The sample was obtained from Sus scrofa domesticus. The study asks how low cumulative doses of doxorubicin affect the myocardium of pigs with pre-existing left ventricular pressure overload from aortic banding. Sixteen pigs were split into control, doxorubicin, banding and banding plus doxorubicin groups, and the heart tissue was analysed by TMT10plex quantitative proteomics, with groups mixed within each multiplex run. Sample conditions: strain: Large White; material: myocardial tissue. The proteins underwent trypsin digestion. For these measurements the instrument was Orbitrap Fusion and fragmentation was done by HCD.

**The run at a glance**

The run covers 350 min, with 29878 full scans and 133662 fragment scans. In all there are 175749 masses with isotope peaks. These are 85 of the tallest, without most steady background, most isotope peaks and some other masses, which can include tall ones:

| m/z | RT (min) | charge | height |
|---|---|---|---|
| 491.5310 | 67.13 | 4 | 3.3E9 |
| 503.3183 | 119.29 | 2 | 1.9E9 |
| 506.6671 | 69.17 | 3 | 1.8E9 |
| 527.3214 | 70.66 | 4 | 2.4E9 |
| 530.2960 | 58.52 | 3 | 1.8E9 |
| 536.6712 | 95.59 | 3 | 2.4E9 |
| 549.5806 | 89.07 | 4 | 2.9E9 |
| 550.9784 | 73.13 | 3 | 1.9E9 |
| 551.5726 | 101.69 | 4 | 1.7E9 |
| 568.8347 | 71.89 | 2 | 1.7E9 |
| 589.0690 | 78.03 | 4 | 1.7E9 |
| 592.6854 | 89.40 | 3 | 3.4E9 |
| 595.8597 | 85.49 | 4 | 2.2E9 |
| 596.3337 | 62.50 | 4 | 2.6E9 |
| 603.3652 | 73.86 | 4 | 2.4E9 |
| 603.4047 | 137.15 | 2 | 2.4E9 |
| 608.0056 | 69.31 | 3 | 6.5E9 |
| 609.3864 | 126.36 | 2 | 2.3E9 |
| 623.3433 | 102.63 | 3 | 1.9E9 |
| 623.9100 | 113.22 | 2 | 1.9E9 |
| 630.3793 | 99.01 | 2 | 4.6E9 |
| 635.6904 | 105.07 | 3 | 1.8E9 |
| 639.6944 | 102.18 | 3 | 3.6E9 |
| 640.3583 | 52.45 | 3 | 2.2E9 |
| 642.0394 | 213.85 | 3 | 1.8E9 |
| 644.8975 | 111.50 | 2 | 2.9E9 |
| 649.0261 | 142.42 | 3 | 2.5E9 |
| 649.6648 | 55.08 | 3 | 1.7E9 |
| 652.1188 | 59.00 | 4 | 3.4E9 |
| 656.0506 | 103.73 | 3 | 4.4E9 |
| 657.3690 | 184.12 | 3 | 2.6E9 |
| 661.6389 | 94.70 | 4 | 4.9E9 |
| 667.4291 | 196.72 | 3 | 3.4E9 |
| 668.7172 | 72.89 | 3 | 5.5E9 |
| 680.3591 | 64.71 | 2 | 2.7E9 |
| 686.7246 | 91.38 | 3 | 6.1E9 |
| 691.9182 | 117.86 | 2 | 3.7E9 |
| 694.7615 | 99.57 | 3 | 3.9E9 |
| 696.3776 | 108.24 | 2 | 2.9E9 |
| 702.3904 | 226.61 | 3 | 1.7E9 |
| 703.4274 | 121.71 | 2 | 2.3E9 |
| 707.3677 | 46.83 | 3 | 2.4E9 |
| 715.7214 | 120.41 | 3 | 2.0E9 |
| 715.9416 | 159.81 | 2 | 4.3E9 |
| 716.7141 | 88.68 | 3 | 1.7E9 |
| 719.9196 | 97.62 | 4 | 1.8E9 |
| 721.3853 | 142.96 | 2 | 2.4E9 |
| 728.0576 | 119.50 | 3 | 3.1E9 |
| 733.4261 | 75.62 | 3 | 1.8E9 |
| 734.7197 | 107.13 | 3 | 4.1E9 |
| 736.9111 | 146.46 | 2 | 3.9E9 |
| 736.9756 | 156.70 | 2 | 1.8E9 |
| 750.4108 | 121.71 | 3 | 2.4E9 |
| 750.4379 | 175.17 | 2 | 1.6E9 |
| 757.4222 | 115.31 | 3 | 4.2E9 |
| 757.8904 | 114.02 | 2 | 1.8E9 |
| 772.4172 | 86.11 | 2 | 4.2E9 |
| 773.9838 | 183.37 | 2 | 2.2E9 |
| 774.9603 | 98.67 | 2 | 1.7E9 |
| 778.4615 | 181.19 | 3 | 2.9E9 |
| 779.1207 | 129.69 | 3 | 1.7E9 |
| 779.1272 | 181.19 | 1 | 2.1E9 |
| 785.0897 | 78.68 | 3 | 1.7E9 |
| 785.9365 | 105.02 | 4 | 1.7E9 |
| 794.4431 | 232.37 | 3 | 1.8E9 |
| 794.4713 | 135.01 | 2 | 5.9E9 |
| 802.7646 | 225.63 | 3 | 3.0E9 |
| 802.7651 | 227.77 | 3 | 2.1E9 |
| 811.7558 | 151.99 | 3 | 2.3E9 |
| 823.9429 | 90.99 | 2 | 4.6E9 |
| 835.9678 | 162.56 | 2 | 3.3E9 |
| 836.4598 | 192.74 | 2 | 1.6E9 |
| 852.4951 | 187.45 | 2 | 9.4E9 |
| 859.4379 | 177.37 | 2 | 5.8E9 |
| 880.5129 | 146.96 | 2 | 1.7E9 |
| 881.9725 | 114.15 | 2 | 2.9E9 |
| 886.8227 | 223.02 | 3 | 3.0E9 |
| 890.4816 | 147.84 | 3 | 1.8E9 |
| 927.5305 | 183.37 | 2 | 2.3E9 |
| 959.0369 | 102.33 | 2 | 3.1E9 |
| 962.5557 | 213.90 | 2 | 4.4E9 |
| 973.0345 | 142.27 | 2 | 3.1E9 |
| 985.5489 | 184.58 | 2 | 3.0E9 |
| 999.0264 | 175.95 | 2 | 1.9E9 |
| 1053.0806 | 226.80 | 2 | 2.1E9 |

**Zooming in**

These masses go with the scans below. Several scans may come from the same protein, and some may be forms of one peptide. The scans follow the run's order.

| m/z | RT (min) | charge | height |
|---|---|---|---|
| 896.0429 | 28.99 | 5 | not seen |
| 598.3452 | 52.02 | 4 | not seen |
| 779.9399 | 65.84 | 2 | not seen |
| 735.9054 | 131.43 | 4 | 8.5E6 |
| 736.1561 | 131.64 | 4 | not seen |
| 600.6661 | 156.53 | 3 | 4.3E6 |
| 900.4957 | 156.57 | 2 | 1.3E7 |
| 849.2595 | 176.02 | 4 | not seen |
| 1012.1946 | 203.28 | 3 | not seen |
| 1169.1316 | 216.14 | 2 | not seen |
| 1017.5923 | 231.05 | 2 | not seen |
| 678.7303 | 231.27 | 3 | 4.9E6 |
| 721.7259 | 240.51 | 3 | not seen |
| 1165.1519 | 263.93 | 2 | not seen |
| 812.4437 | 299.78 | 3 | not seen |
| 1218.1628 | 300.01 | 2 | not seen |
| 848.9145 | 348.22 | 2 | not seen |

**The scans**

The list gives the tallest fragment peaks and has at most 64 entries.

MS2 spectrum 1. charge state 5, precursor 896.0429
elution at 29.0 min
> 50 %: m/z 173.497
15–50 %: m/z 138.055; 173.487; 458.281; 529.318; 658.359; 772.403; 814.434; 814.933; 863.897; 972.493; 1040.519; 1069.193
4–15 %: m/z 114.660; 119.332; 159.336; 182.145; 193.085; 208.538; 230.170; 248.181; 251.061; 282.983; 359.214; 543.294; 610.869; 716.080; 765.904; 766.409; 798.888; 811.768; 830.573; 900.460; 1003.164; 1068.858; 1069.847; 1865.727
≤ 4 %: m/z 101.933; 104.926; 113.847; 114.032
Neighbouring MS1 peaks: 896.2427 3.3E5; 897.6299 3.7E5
ID: (+229.16)-EVAENQQNQSSDPEEEK(+229.16)GSQSSPPAESQSSSRPQK(+229.16) as its M+2 isotope [fairly confident, 85%]
Protein: Protein 4.1 (EPB41L2, A0A8D1ZM33)
Annotated peaks:
814.93 → y13^2 M+1
972.49 → y23^3
658.36 → b4
529.32 → b3
814.43 → y13^2
1069.19 → y26^3 M+1
772.40 → b5
458.28 → b2
766.41 → y12^2 M+1
543.29 → y13^3
900.46 → b6
765.90 → y12^2
230.17 → tag ion
359.21 → b1
1068.86 → y26^3

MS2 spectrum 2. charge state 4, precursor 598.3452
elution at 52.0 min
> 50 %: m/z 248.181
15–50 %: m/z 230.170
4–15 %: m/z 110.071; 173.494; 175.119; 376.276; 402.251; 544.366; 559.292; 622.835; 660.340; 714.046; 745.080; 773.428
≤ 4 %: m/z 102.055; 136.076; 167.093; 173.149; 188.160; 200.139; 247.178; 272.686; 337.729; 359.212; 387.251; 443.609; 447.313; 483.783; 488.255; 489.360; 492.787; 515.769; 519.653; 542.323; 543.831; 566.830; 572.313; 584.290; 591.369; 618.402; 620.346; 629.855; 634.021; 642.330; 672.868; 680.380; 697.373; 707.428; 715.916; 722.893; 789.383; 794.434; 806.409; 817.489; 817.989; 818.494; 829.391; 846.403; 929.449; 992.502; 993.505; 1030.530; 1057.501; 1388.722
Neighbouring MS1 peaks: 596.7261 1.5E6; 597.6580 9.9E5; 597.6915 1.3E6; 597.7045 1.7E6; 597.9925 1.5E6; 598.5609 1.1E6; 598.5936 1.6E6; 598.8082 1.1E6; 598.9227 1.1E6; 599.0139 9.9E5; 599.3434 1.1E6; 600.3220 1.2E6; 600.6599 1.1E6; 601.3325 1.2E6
ID: (+229.16)-GK(+229.16)EIQEDTLDEAAK(+229.16)R [fairly confident, 90%]
Protein: Protein 4.1 (EPB41L2, A0A8D1ZM33)
Annotated peaks:
230.17 → tag ion
402.25 → y5^2
175.12 → y1
794.43 → b10^2
629.86 → b7^2
337.73 → y4^2
102.06 → immonium E
387.25 → b3^2
566.83 → y8^2
680.38 → b8^2

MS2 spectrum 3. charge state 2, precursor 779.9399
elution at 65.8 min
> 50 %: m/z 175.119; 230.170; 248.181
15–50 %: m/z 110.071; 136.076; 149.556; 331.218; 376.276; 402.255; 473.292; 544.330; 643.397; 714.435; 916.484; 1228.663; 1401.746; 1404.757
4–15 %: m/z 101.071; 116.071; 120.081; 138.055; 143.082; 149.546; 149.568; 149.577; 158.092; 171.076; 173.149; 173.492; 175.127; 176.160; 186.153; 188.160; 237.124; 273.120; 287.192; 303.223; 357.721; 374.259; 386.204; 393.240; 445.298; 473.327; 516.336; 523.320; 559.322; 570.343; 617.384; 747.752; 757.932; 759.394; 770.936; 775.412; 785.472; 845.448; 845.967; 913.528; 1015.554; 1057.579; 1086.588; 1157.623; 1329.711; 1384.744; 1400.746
ID: (+229.16)-TAAAVAAQSGVLDR [confident, 99%]
Protein: Sulfide:quinone oxidoreductase, mitochondrial (SQOR, F1SN58)
Annotated peaks:
230.17 → tag ion
175.12 → y1
544.33 → b4
473.29 → b3
643.40 → b5
916.48 → y9
714.44 → b6
331.22 → b1
402.26 → b2
1228.66 → y13
785.47 → b7
1086.59 → y11
303.22 → a1
1015.55 → y10
845.45 → y8
770.94 → p-18^2
1157.62 → y12
386.20 → y3-17
273.12 → y2-17
158.09 → y1-17
559.32 → y5
913.53 → b8
1057.58 → b10
374.26 → a2
445.30 → a3
516.34 → a4
143.08 → int. AA
101.07 → immonium Q

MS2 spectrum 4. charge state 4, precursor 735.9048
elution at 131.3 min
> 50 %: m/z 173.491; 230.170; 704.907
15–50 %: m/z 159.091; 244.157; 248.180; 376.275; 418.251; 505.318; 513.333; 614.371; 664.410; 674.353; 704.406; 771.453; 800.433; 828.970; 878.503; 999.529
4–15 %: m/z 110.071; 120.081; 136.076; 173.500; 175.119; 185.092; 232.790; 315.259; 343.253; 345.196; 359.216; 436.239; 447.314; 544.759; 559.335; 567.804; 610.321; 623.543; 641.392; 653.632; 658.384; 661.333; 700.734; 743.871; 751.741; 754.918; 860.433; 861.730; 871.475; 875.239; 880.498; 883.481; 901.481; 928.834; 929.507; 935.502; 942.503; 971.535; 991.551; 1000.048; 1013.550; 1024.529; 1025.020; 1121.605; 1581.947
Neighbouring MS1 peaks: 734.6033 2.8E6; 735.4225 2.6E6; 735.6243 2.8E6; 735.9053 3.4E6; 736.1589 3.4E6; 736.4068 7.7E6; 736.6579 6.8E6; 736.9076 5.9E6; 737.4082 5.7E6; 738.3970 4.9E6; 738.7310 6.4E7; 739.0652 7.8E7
ID: (+229.16)-TSPVADAAGWVDVDK(+229.16)DTLQHK(+229.16) [confident, 99%]
Protein: Sulfide:quinone oxidoreductase, mitochondrial (SQOR, F1SN58)
Annotated peaks:
230.17 → tag ion
376.28 → y1
800.43 → b6
159.09 → immonium W
999.53 → b9
828.97 → y10^2
878.50 → y11^2
614.37 → b4
418.25 → b2
513.33 → y2
664.41 → y7^2
771.45 → y9^2
1000.05 → y13^2
871.48 → b7
110.07 → immonium H
942.50 → b8
641.39 → y3
971.54 → y12^2
991.55 → y13-17^2

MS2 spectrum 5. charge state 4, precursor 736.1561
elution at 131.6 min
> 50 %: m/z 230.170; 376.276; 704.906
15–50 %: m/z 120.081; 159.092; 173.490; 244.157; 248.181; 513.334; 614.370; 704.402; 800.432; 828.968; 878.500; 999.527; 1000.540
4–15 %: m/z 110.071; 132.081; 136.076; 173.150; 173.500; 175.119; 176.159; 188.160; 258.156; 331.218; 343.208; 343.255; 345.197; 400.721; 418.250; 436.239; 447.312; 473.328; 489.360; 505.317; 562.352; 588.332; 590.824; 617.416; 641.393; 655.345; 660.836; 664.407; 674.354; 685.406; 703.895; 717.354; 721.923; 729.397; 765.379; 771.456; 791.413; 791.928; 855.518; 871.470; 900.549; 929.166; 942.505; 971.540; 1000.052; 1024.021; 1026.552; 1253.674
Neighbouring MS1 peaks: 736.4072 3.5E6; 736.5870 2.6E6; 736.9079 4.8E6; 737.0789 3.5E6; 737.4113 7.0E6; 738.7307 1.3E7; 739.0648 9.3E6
ID: (+229.16)-TSPVADAAGWVDVDK(+229.16)DTLQHK(+229.16) as its M+1 isotope [confident, 99%]
Protein: Sulfide:quinone oxidoreductase, mitochondrial (SQOR, F1SN58)
Annotated peaks:
230.17 → tag ion
376.28 → y1
159.09 → immonium W
800.43 → b6
828.97 → y10^2
999.53 → b9
614.37 → b4
878.50 → y11^2
513.33 → y2
110.07 → immonium H
418.25 → b2
664.41 → y7^2
871.47 → b7
1000.05 → y13^2
942.51 → b8
771.46 → y9^2
685.41 → b5
641.39 → y3
721.92 → y8^2
855.52 → y5
971.54 → y12^2
1253.67 → y19-17^2
331.22 → b1

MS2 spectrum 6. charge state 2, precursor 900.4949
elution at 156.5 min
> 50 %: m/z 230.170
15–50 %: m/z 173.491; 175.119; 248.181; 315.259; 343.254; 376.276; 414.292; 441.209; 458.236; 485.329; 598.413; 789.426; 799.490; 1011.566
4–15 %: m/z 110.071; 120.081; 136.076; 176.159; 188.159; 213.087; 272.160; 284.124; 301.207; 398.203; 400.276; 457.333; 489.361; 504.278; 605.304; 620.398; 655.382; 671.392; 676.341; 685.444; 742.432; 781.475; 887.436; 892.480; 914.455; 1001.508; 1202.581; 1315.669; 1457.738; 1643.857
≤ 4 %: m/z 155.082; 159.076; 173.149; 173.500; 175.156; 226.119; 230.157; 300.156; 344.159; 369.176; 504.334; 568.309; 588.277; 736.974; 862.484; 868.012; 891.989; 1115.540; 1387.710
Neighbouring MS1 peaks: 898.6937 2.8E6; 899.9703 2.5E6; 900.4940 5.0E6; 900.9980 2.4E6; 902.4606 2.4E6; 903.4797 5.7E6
ID: (+229.16)-IAAISNPDIAFPGER [confident, 99%]
Protein: Unc-45 myosin chaperone B (A0A8D1GAF6)
Annotated peaks:
230.17 → tag ion
789.43 → y7
485.33 → b3
343.25 → b1
315.26 → a1
414.29 → b2
175.12 → y1
598.41 → b4
441.21 → y4-17
1011.57 → b8
458.24 → y4
799.49 → b6
1202.58 → y11
1001.51 → y9
120.08 → immonium F
685.44 → b5
1457.74 → y14
213.09 → int. PD
676.34 → y6
272.16 → int. AIS
284.12 → int. PGE
1315.67 → y12
605.30 → y5
781.48 → b6-18
457.33 → a3
300.16 → int. DIA
588.28 → y5-17
155.08 → int. PG
891.99 → p-17^2
344.16 → y3-17
1115.54 → y10

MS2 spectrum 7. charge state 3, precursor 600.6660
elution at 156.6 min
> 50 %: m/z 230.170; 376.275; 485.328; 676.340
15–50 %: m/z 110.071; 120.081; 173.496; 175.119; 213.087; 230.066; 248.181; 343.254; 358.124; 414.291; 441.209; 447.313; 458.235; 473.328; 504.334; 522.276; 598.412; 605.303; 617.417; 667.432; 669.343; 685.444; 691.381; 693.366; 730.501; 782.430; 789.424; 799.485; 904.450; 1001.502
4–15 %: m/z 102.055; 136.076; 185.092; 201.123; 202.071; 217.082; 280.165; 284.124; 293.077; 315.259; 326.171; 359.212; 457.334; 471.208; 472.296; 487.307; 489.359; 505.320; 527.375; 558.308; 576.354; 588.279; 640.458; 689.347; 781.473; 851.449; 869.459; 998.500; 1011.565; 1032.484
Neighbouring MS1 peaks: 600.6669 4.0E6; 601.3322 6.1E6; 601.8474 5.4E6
Same neutral mass as scan 6, at another charge and at about the same time. Shared peaks include scan 6's b6, b8, y1, y4, y5, y6, y7 and y9.
ID: (+229.16)-IAAISNPDIAFPGER [confident, 99%]
Protein: Unc-45 myosin chaperone B (A0A8D1GAF6)
Annotated peaks:
485.33 → b3
230.17 → tag ion
676.34 → y6
213.09 → int. PD
458.24 → y4
598.41 → b4
414.29 → b2
789.42 → y7
120.08 → immonium F
605.30 → y5
441.21 → y4-17
175.12 → y1
799.49 → b6
685.44 → b5
343.25 → b1
667.43 → b5-18
904.45 → y8
1001.50 → y9
315.26 → a1
185.09 → int. PD-28
102.06 → immonium E
1011.57 → b8
781.47 → b6-18
284.12 → int. PGE
457.33 → a3
326.17 → int. PDI
201.12 → int. IS
588.28 → y5-17
Further peaks fit a co-eluting peptide: (+229.16)-EYFLSEIDEAK(+229.16), 3+, precursor 601.32. Ions: y1 376.28, y2 447.31, b2 522.28, y3 576.35, b3 669.34, y4 691.38, b4 782.43, b5 869.46, b6 998.50

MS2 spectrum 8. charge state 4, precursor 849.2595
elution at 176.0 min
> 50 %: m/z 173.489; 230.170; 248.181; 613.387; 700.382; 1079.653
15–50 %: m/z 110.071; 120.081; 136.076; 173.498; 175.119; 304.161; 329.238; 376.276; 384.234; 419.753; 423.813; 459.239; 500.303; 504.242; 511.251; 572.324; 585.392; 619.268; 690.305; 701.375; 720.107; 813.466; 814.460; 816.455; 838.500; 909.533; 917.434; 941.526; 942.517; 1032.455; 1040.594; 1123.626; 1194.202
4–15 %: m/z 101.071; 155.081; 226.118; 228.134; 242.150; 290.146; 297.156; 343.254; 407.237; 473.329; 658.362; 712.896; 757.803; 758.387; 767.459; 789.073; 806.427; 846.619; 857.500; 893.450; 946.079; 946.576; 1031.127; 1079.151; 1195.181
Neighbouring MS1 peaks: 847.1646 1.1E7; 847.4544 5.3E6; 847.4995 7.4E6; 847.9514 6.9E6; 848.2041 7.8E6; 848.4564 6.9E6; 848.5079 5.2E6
ID: no reliable match

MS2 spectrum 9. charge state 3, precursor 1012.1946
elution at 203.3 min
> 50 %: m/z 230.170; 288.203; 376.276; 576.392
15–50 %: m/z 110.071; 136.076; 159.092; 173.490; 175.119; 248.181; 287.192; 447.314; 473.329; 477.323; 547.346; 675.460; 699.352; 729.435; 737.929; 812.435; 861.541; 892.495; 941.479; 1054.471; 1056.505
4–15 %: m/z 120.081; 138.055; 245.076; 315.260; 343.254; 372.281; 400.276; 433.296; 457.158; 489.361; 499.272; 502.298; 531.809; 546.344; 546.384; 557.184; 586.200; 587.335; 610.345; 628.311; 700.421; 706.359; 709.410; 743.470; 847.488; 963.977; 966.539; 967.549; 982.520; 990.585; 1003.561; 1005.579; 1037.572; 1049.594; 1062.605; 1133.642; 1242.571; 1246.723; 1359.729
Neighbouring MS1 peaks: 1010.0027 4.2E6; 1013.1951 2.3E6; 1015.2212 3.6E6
ID: unknown

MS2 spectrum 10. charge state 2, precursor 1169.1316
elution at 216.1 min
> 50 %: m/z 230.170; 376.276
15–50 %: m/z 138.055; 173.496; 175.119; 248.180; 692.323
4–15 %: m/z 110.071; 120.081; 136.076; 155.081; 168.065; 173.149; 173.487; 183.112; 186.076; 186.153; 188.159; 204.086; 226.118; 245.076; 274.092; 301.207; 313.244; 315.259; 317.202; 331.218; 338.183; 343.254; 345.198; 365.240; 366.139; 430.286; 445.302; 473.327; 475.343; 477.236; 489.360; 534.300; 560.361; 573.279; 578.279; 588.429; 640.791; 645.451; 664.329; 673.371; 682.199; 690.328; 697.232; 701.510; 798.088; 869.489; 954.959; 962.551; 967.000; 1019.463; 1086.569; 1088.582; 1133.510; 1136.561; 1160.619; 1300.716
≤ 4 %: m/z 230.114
ID: (+229.16)-SC(+57.02)TNPTENFVQELLVK(+229.16) [confident, 99%]
Protein: Protein phosphatase 1 regulatory subunit 14A (CPI17, O18734)
Annotated peaks:
230.17 → tag ion
376.28 → y1
692.32 → b4
475.34 → y2
588.43 → y3
578.28 → b3
120.08 → immonium F
1019.46 → b7
317.20 → b1
1133.51 → b8
664.33 → a4
1160.62 → p-17^2
477.24 → b2
701.51 → y4

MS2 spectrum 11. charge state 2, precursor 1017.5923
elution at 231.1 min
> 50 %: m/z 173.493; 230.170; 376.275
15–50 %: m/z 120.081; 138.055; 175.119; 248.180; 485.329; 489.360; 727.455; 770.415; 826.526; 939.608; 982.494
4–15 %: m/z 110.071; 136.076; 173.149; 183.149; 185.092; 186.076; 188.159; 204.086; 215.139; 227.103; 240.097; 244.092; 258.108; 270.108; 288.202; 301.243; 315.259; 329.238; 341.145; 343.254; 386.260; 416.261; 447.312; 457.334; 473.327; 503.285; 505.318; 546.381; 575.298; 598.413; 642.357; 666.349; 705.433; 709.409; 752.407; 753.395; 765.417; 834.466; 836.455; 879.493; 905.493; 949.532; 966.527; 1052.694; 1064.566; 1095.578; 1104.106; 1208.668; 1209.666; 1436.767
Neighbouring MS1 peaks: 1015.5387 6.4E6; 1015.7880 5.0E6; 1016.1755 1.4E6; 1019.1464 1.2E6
ID: (+229.16)-VGVLEVLLPDQPEAVAR [confident, 99%]
Protein: Glutathione synthetase (GSS, A0A8D1Z3Q1)
Annotated peaks:
230.17 → tag ion
727.46 → b5
770.42 → y7
175.12 → y1
485.33 → b3
939.61 → b7
826.53 → b6
982.49 → y9
1052.69 → b8
329.24 → b1
301.24 → a1
386.26 → b2
598.41 → b4
416.26 → y4
457.33 → a3
1209.67 → y11 M+1
1208.67 → y11
1095.58 → y10
341.15 → int. PDQ
642.36 → y6
752.41 → y7-18
1436.77 → y13
753.40 → y7-17

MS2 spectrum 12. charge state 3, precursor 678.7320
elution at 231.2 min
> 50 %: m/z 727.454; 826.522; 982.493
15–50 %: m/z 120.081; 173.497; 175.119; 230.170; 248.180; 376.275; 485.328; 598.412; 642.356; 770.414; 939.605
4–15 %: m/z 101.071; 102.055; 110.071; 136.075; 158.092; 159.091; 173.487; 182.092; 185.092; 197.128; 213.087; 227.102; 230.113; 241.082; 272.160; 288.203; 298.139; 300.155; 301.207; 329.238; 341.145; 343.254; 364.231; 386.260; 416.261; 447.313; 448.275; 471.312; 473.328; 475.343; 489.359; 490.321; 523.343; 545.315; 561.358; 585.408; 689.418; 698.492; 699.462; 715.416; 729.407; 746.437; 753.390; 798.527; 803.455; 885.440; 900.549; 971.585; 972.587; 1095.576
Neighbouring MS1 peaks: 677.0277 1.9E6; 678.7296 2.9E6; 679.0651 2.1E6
Same neutral mass as scan 11, in a different charge state and at about the same time. Shared peaks include that scan's b6, b7, y1, y4, y6, y7, y9 and y10.
ID: (+229.16)-VGVLEVLLPDQPEAVAR [confident, 99%]
Protein: Glutathione synthetase (GSS, A0A8D1Z3Q1)
Annotated peaks:
727.45 → b5
982.49 → y9
826.52 → b6
230.17 → tag ion
770.41 → y7
642.36 → y6
939.61 → b7
598.41 → b4
485.33 → b3
175.12 → y1
885.44 → y8
213.09 → int. PD
416.26 → y4
341.15 → int. PDQ
753.39 → y7-17
102.06 → immonium E
227.10 → int. PE
798.53 → a6
329.24 → b1
386.26 → b2
1095.58 → y10
101.07 → immonium Q
185.09 → int. PD-28
298.14 → int. PEA
158.09 → y1-17
699.46 → a5
300.16 → int. EAV

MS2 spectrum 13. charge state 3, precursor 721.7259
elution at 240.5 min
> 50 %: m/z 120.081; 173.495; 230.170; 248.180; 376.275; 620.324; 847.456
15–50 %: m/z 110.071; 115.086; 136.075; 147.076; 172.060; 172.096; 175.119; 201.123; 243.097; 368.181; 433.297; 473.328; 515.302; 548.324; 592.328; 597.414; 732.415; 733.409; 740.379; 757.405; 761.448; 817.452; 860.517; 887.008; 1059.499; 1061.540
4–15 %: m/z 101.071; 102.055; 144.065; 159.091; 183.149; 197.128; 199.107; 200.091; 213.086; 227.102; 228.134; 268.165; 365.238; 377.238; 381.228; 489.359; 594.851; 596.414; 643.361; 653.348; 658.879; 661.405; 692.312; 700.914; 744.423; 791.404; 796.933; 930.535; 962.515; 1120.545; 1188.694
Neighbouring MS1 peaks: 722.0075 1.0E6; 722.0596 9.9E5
ID: (+229.16)-DGLQNYEALLGLTNLSGR [fairly confident, 90%]
Protein: Unc-45 myosin chaperone B (A0A8D1GAF6)
Annotated peaks:
230.17 → tag ion
136.08 → immonium Y
817.45 → y8
757.41 → b5
740.38 → b5-17
175.12 → y1
515.30 → b3
1120.55 → b8
102.06 → immonium E
643.36 → b4
930.54 → y9
101.07 → immonium Q

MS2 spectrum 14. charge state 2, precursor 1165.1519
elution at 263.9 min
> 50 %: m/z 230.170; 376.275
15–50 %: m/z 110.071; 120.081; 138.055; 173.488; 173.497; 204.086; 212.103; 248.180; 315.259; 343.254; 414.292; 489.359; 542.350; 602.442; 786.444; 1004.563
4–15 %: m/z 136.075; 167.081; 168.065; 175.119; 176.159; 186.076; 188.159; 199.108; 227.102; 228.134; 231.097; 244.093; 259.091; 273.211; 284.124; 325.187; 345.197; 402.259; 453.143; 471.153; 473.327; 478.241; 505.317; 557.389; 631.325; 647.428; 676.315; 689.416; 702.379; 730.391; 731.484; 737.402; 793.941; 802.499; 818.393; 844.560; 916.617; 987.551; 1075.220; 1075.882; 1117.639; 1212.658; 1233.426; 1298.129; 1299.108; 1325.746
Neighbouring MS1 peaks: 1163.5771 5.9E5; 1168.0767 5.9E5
ID: (+229.16)-IAQFLSDIPETVPLSTVNR [confident, 99%]
Protein: Acetyl-CoA acyltransferase 1 (ACAA1, A0A8D1Y621)
Annotated peaks:
230.17 → tag ion
343.25 → b1
120.08 → immonium F
1004.56 → b7
414.29 → b2
542.35 → b3
315.26 → a1
786.44 → y7
175.12 → y1
1212.66 → y11
689.42 → b4
1325.75 → y12
1117.64 → b8
802.50 → b5

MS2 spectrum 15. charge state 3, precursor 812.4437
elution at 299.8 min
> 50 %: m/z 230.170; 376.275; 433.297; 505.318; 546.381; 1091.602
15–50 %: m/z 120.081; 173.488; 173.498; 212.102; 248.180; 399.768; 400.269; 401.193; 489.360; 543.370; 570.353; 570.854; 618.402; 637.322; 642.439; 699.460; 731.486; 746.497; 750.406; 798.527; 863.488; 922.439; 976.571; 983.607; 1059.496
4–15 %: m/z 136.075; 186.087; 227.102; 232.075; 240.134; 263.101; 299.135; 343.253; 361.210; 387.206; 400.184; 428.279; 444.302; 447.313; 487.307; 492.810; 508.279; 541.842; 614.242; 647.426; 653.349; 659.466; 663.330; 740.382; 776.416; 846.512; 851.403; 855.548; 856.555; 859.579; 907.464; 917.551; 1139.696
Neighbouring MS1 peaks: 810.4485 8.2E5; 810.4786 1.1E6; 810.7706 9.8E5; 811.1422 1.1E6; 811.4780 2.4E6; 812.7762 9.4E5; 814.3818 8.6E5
ID: (+229.16)-MFEILLDPNSEADLLEK(+229.16) [confident, 99%]
Protein: Unc-45 myosin chaperone B (A0A8D1GAF6)
Annotated peaks:
376.28 → y1
230.17 → tag ion
505.32 → y2
1091.60 → b7
863.49 → b5
120.08 → immonium F
618.40 → y3
750.41 → b4
637.32 → b3
976.57 → b6
731.49 → y4
917.55 → y6
846.51 → y5
299.14 → int. PNS
487.31 → y2-18
614.24 → int. PNSEAD
361.21 → b1
508.28 → b2
Further peaks fit a co-eluting peptide: (+229.16)-ITVVGVGQVGMAC(+57.02)AISILGK(+229.16), 3+, precursor 811.14. Ions: y2 433.30, b2 444.30, b3 543.37, y3 546.38, b4 642.44, y4 659.47, b5 699.46, y5 746.50, b6 798.53, b7 855.55, y6 859.58, b8 983.61, b10 1139.70

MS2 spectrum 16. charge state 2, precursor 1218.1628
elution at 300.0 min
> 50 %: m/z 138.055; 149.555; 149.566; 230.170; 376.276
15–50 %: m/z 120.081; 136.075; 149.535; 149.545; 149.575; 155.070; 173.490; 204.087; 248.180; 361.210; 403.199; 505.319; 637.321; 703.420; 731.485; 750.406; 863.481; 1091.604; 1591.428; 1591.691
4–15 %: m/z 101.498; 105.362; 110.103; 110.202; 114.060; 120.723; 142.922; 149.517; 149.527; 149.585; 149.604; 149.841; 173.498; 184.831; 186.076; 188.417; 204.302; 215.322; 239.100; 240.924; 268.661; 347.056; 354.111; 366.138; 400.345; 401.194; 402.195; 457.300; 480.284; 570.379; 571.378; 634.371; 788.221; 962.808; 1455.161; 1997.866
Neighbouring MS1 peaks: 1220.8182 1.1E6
The same neutral mass as scan 15, at another charge and at about the same time. The peaks in common include scan 15's b1, b3, b4, b7, y1, y2 and y4.
ID: (+229.16)-MFEILLDPNSEADLLEK(+229.16) [confident, 99%]
Protein: Unc-45 myosin chaperone B (A0A8D1GAF6)
Annotated peaks:
230.17 → tag ion
376.28 → y1
637.32 → b3
1091.60 → b7
750.41 → b4
505.32 → y2
120.08 → immonium F
361.21 → b1
731.49 → y4
480.28 → a2

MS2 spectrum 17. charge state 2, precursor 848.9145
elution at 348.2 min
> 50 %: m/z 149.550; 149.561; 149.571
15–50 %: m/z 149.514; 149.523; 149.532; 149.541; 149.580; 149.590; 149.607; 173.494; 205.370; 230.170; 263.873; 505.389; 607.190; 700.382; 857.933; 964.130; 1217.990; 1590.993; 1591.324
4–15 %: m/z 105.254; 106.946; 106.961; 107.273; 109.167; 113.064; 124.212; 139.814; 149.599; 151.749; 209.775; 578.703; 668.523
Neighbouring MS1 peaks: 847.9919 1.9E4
ID: no confident match

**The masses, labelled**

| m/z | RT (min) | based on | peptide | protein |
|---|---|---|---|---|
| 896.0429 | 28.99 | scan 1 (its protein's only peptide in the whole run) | (+229.16)-EVAENQQNQSSDPEEEK(+229.16)GSQSSPPAESQSSSRPQK(+229.16) as its M+2 isotope | EPB41L2 (rests on one peptide) |
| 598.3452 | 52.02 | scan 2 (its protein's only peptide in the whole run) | (+229.16)-GK(+229.16)EIQEDTLDEAAK(+229.16)R | EPB41L2 (rests on one peptide) |
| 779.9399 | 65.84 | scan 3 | (+229.16)-TAAAVAAQSGVLDR | SQOR |
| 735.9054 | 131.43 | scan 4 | (+229.16)-TSPVADAAGWVDVDK(+229.16)DTLQHK(+229.16) | SQOR |
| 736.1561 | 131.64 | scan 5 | (+229.16)-TSPVADAAGWVDVDK(+229.16)DTLQHK(+229.16) as its M+1 isotope | SQOR |
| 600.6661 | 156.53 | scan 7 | (+229.16)-IAAISNPDIAFPGER | Unc-45 myosin chaperone B (A0A8D1GAF6) |
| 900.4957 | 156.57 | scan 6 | (+229.16)-IAAISNPDIAFPGER | Unc-45 myosin chaperone B (A0A8D1GAF6) |
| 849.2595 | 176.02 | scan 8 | unknown | - |
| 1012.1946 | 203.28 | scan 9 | unknown | - |
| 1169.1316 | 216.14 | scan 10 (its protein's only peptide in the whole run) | (+229.16)-SC(+57.02)TNPTENFVQELLVK(+229.16) | CPI17 (rests on one peptide) |
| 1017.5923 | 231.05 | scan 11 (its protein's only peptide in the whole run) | (+229.16)-VGVLEVLLPDQPEAVAR | GSS (rests on one peptide) |
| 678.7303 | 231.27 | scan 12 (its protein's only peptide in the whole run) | (+229.16)-VGVLEVLLPDQPEAVAR | GSS (rests on one peptide) |
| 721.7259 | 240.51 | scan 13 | (+229.16)-DGLQNYEALLGLTNLSGR | Unc-45 myosin chaperone B (A0A8D1GAF6) |
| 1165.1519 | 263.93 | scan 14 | (+229.16)-IAQFLSDIPETVPLSTVNR | ACAA1 |
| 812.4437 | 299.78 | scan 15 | (+229.16)-MFEILLDPNSEADLLEK(+229.16) | Unc-45 myosin chaperone B (A0A8D1GAF6) |
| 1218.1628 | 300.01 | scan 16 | (+229.16)-MFEILLDPNSEADLLEK(+229.16) | Unc-45 myosin chaperone B (A0A8D1GAF6) |
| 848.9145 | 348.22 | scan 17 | unknown | - |

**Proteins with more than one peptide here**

- Scans 1 and 2: 2 peptides of Protein 4.1 (EPB41L2, A0A8D1ZM33). These scans cover residues 29-63 and 171-185 of its 1047 residues.
- Scans 3, 4 and 5: 2 peptides of Sulfide:quinone oxidoreductase, mitochondrial (SQOR, F1SN58). These scans cover residues 306-326 and 345-358 of its 450 residues.
- Scans 6, 7, 13, 15 and 16: 3 peptides of Unc-45 myosin chaperone B (A0A8D1GAF6). These scans cover residues 141-157, 699-713 and 730-747 of its 955 residues.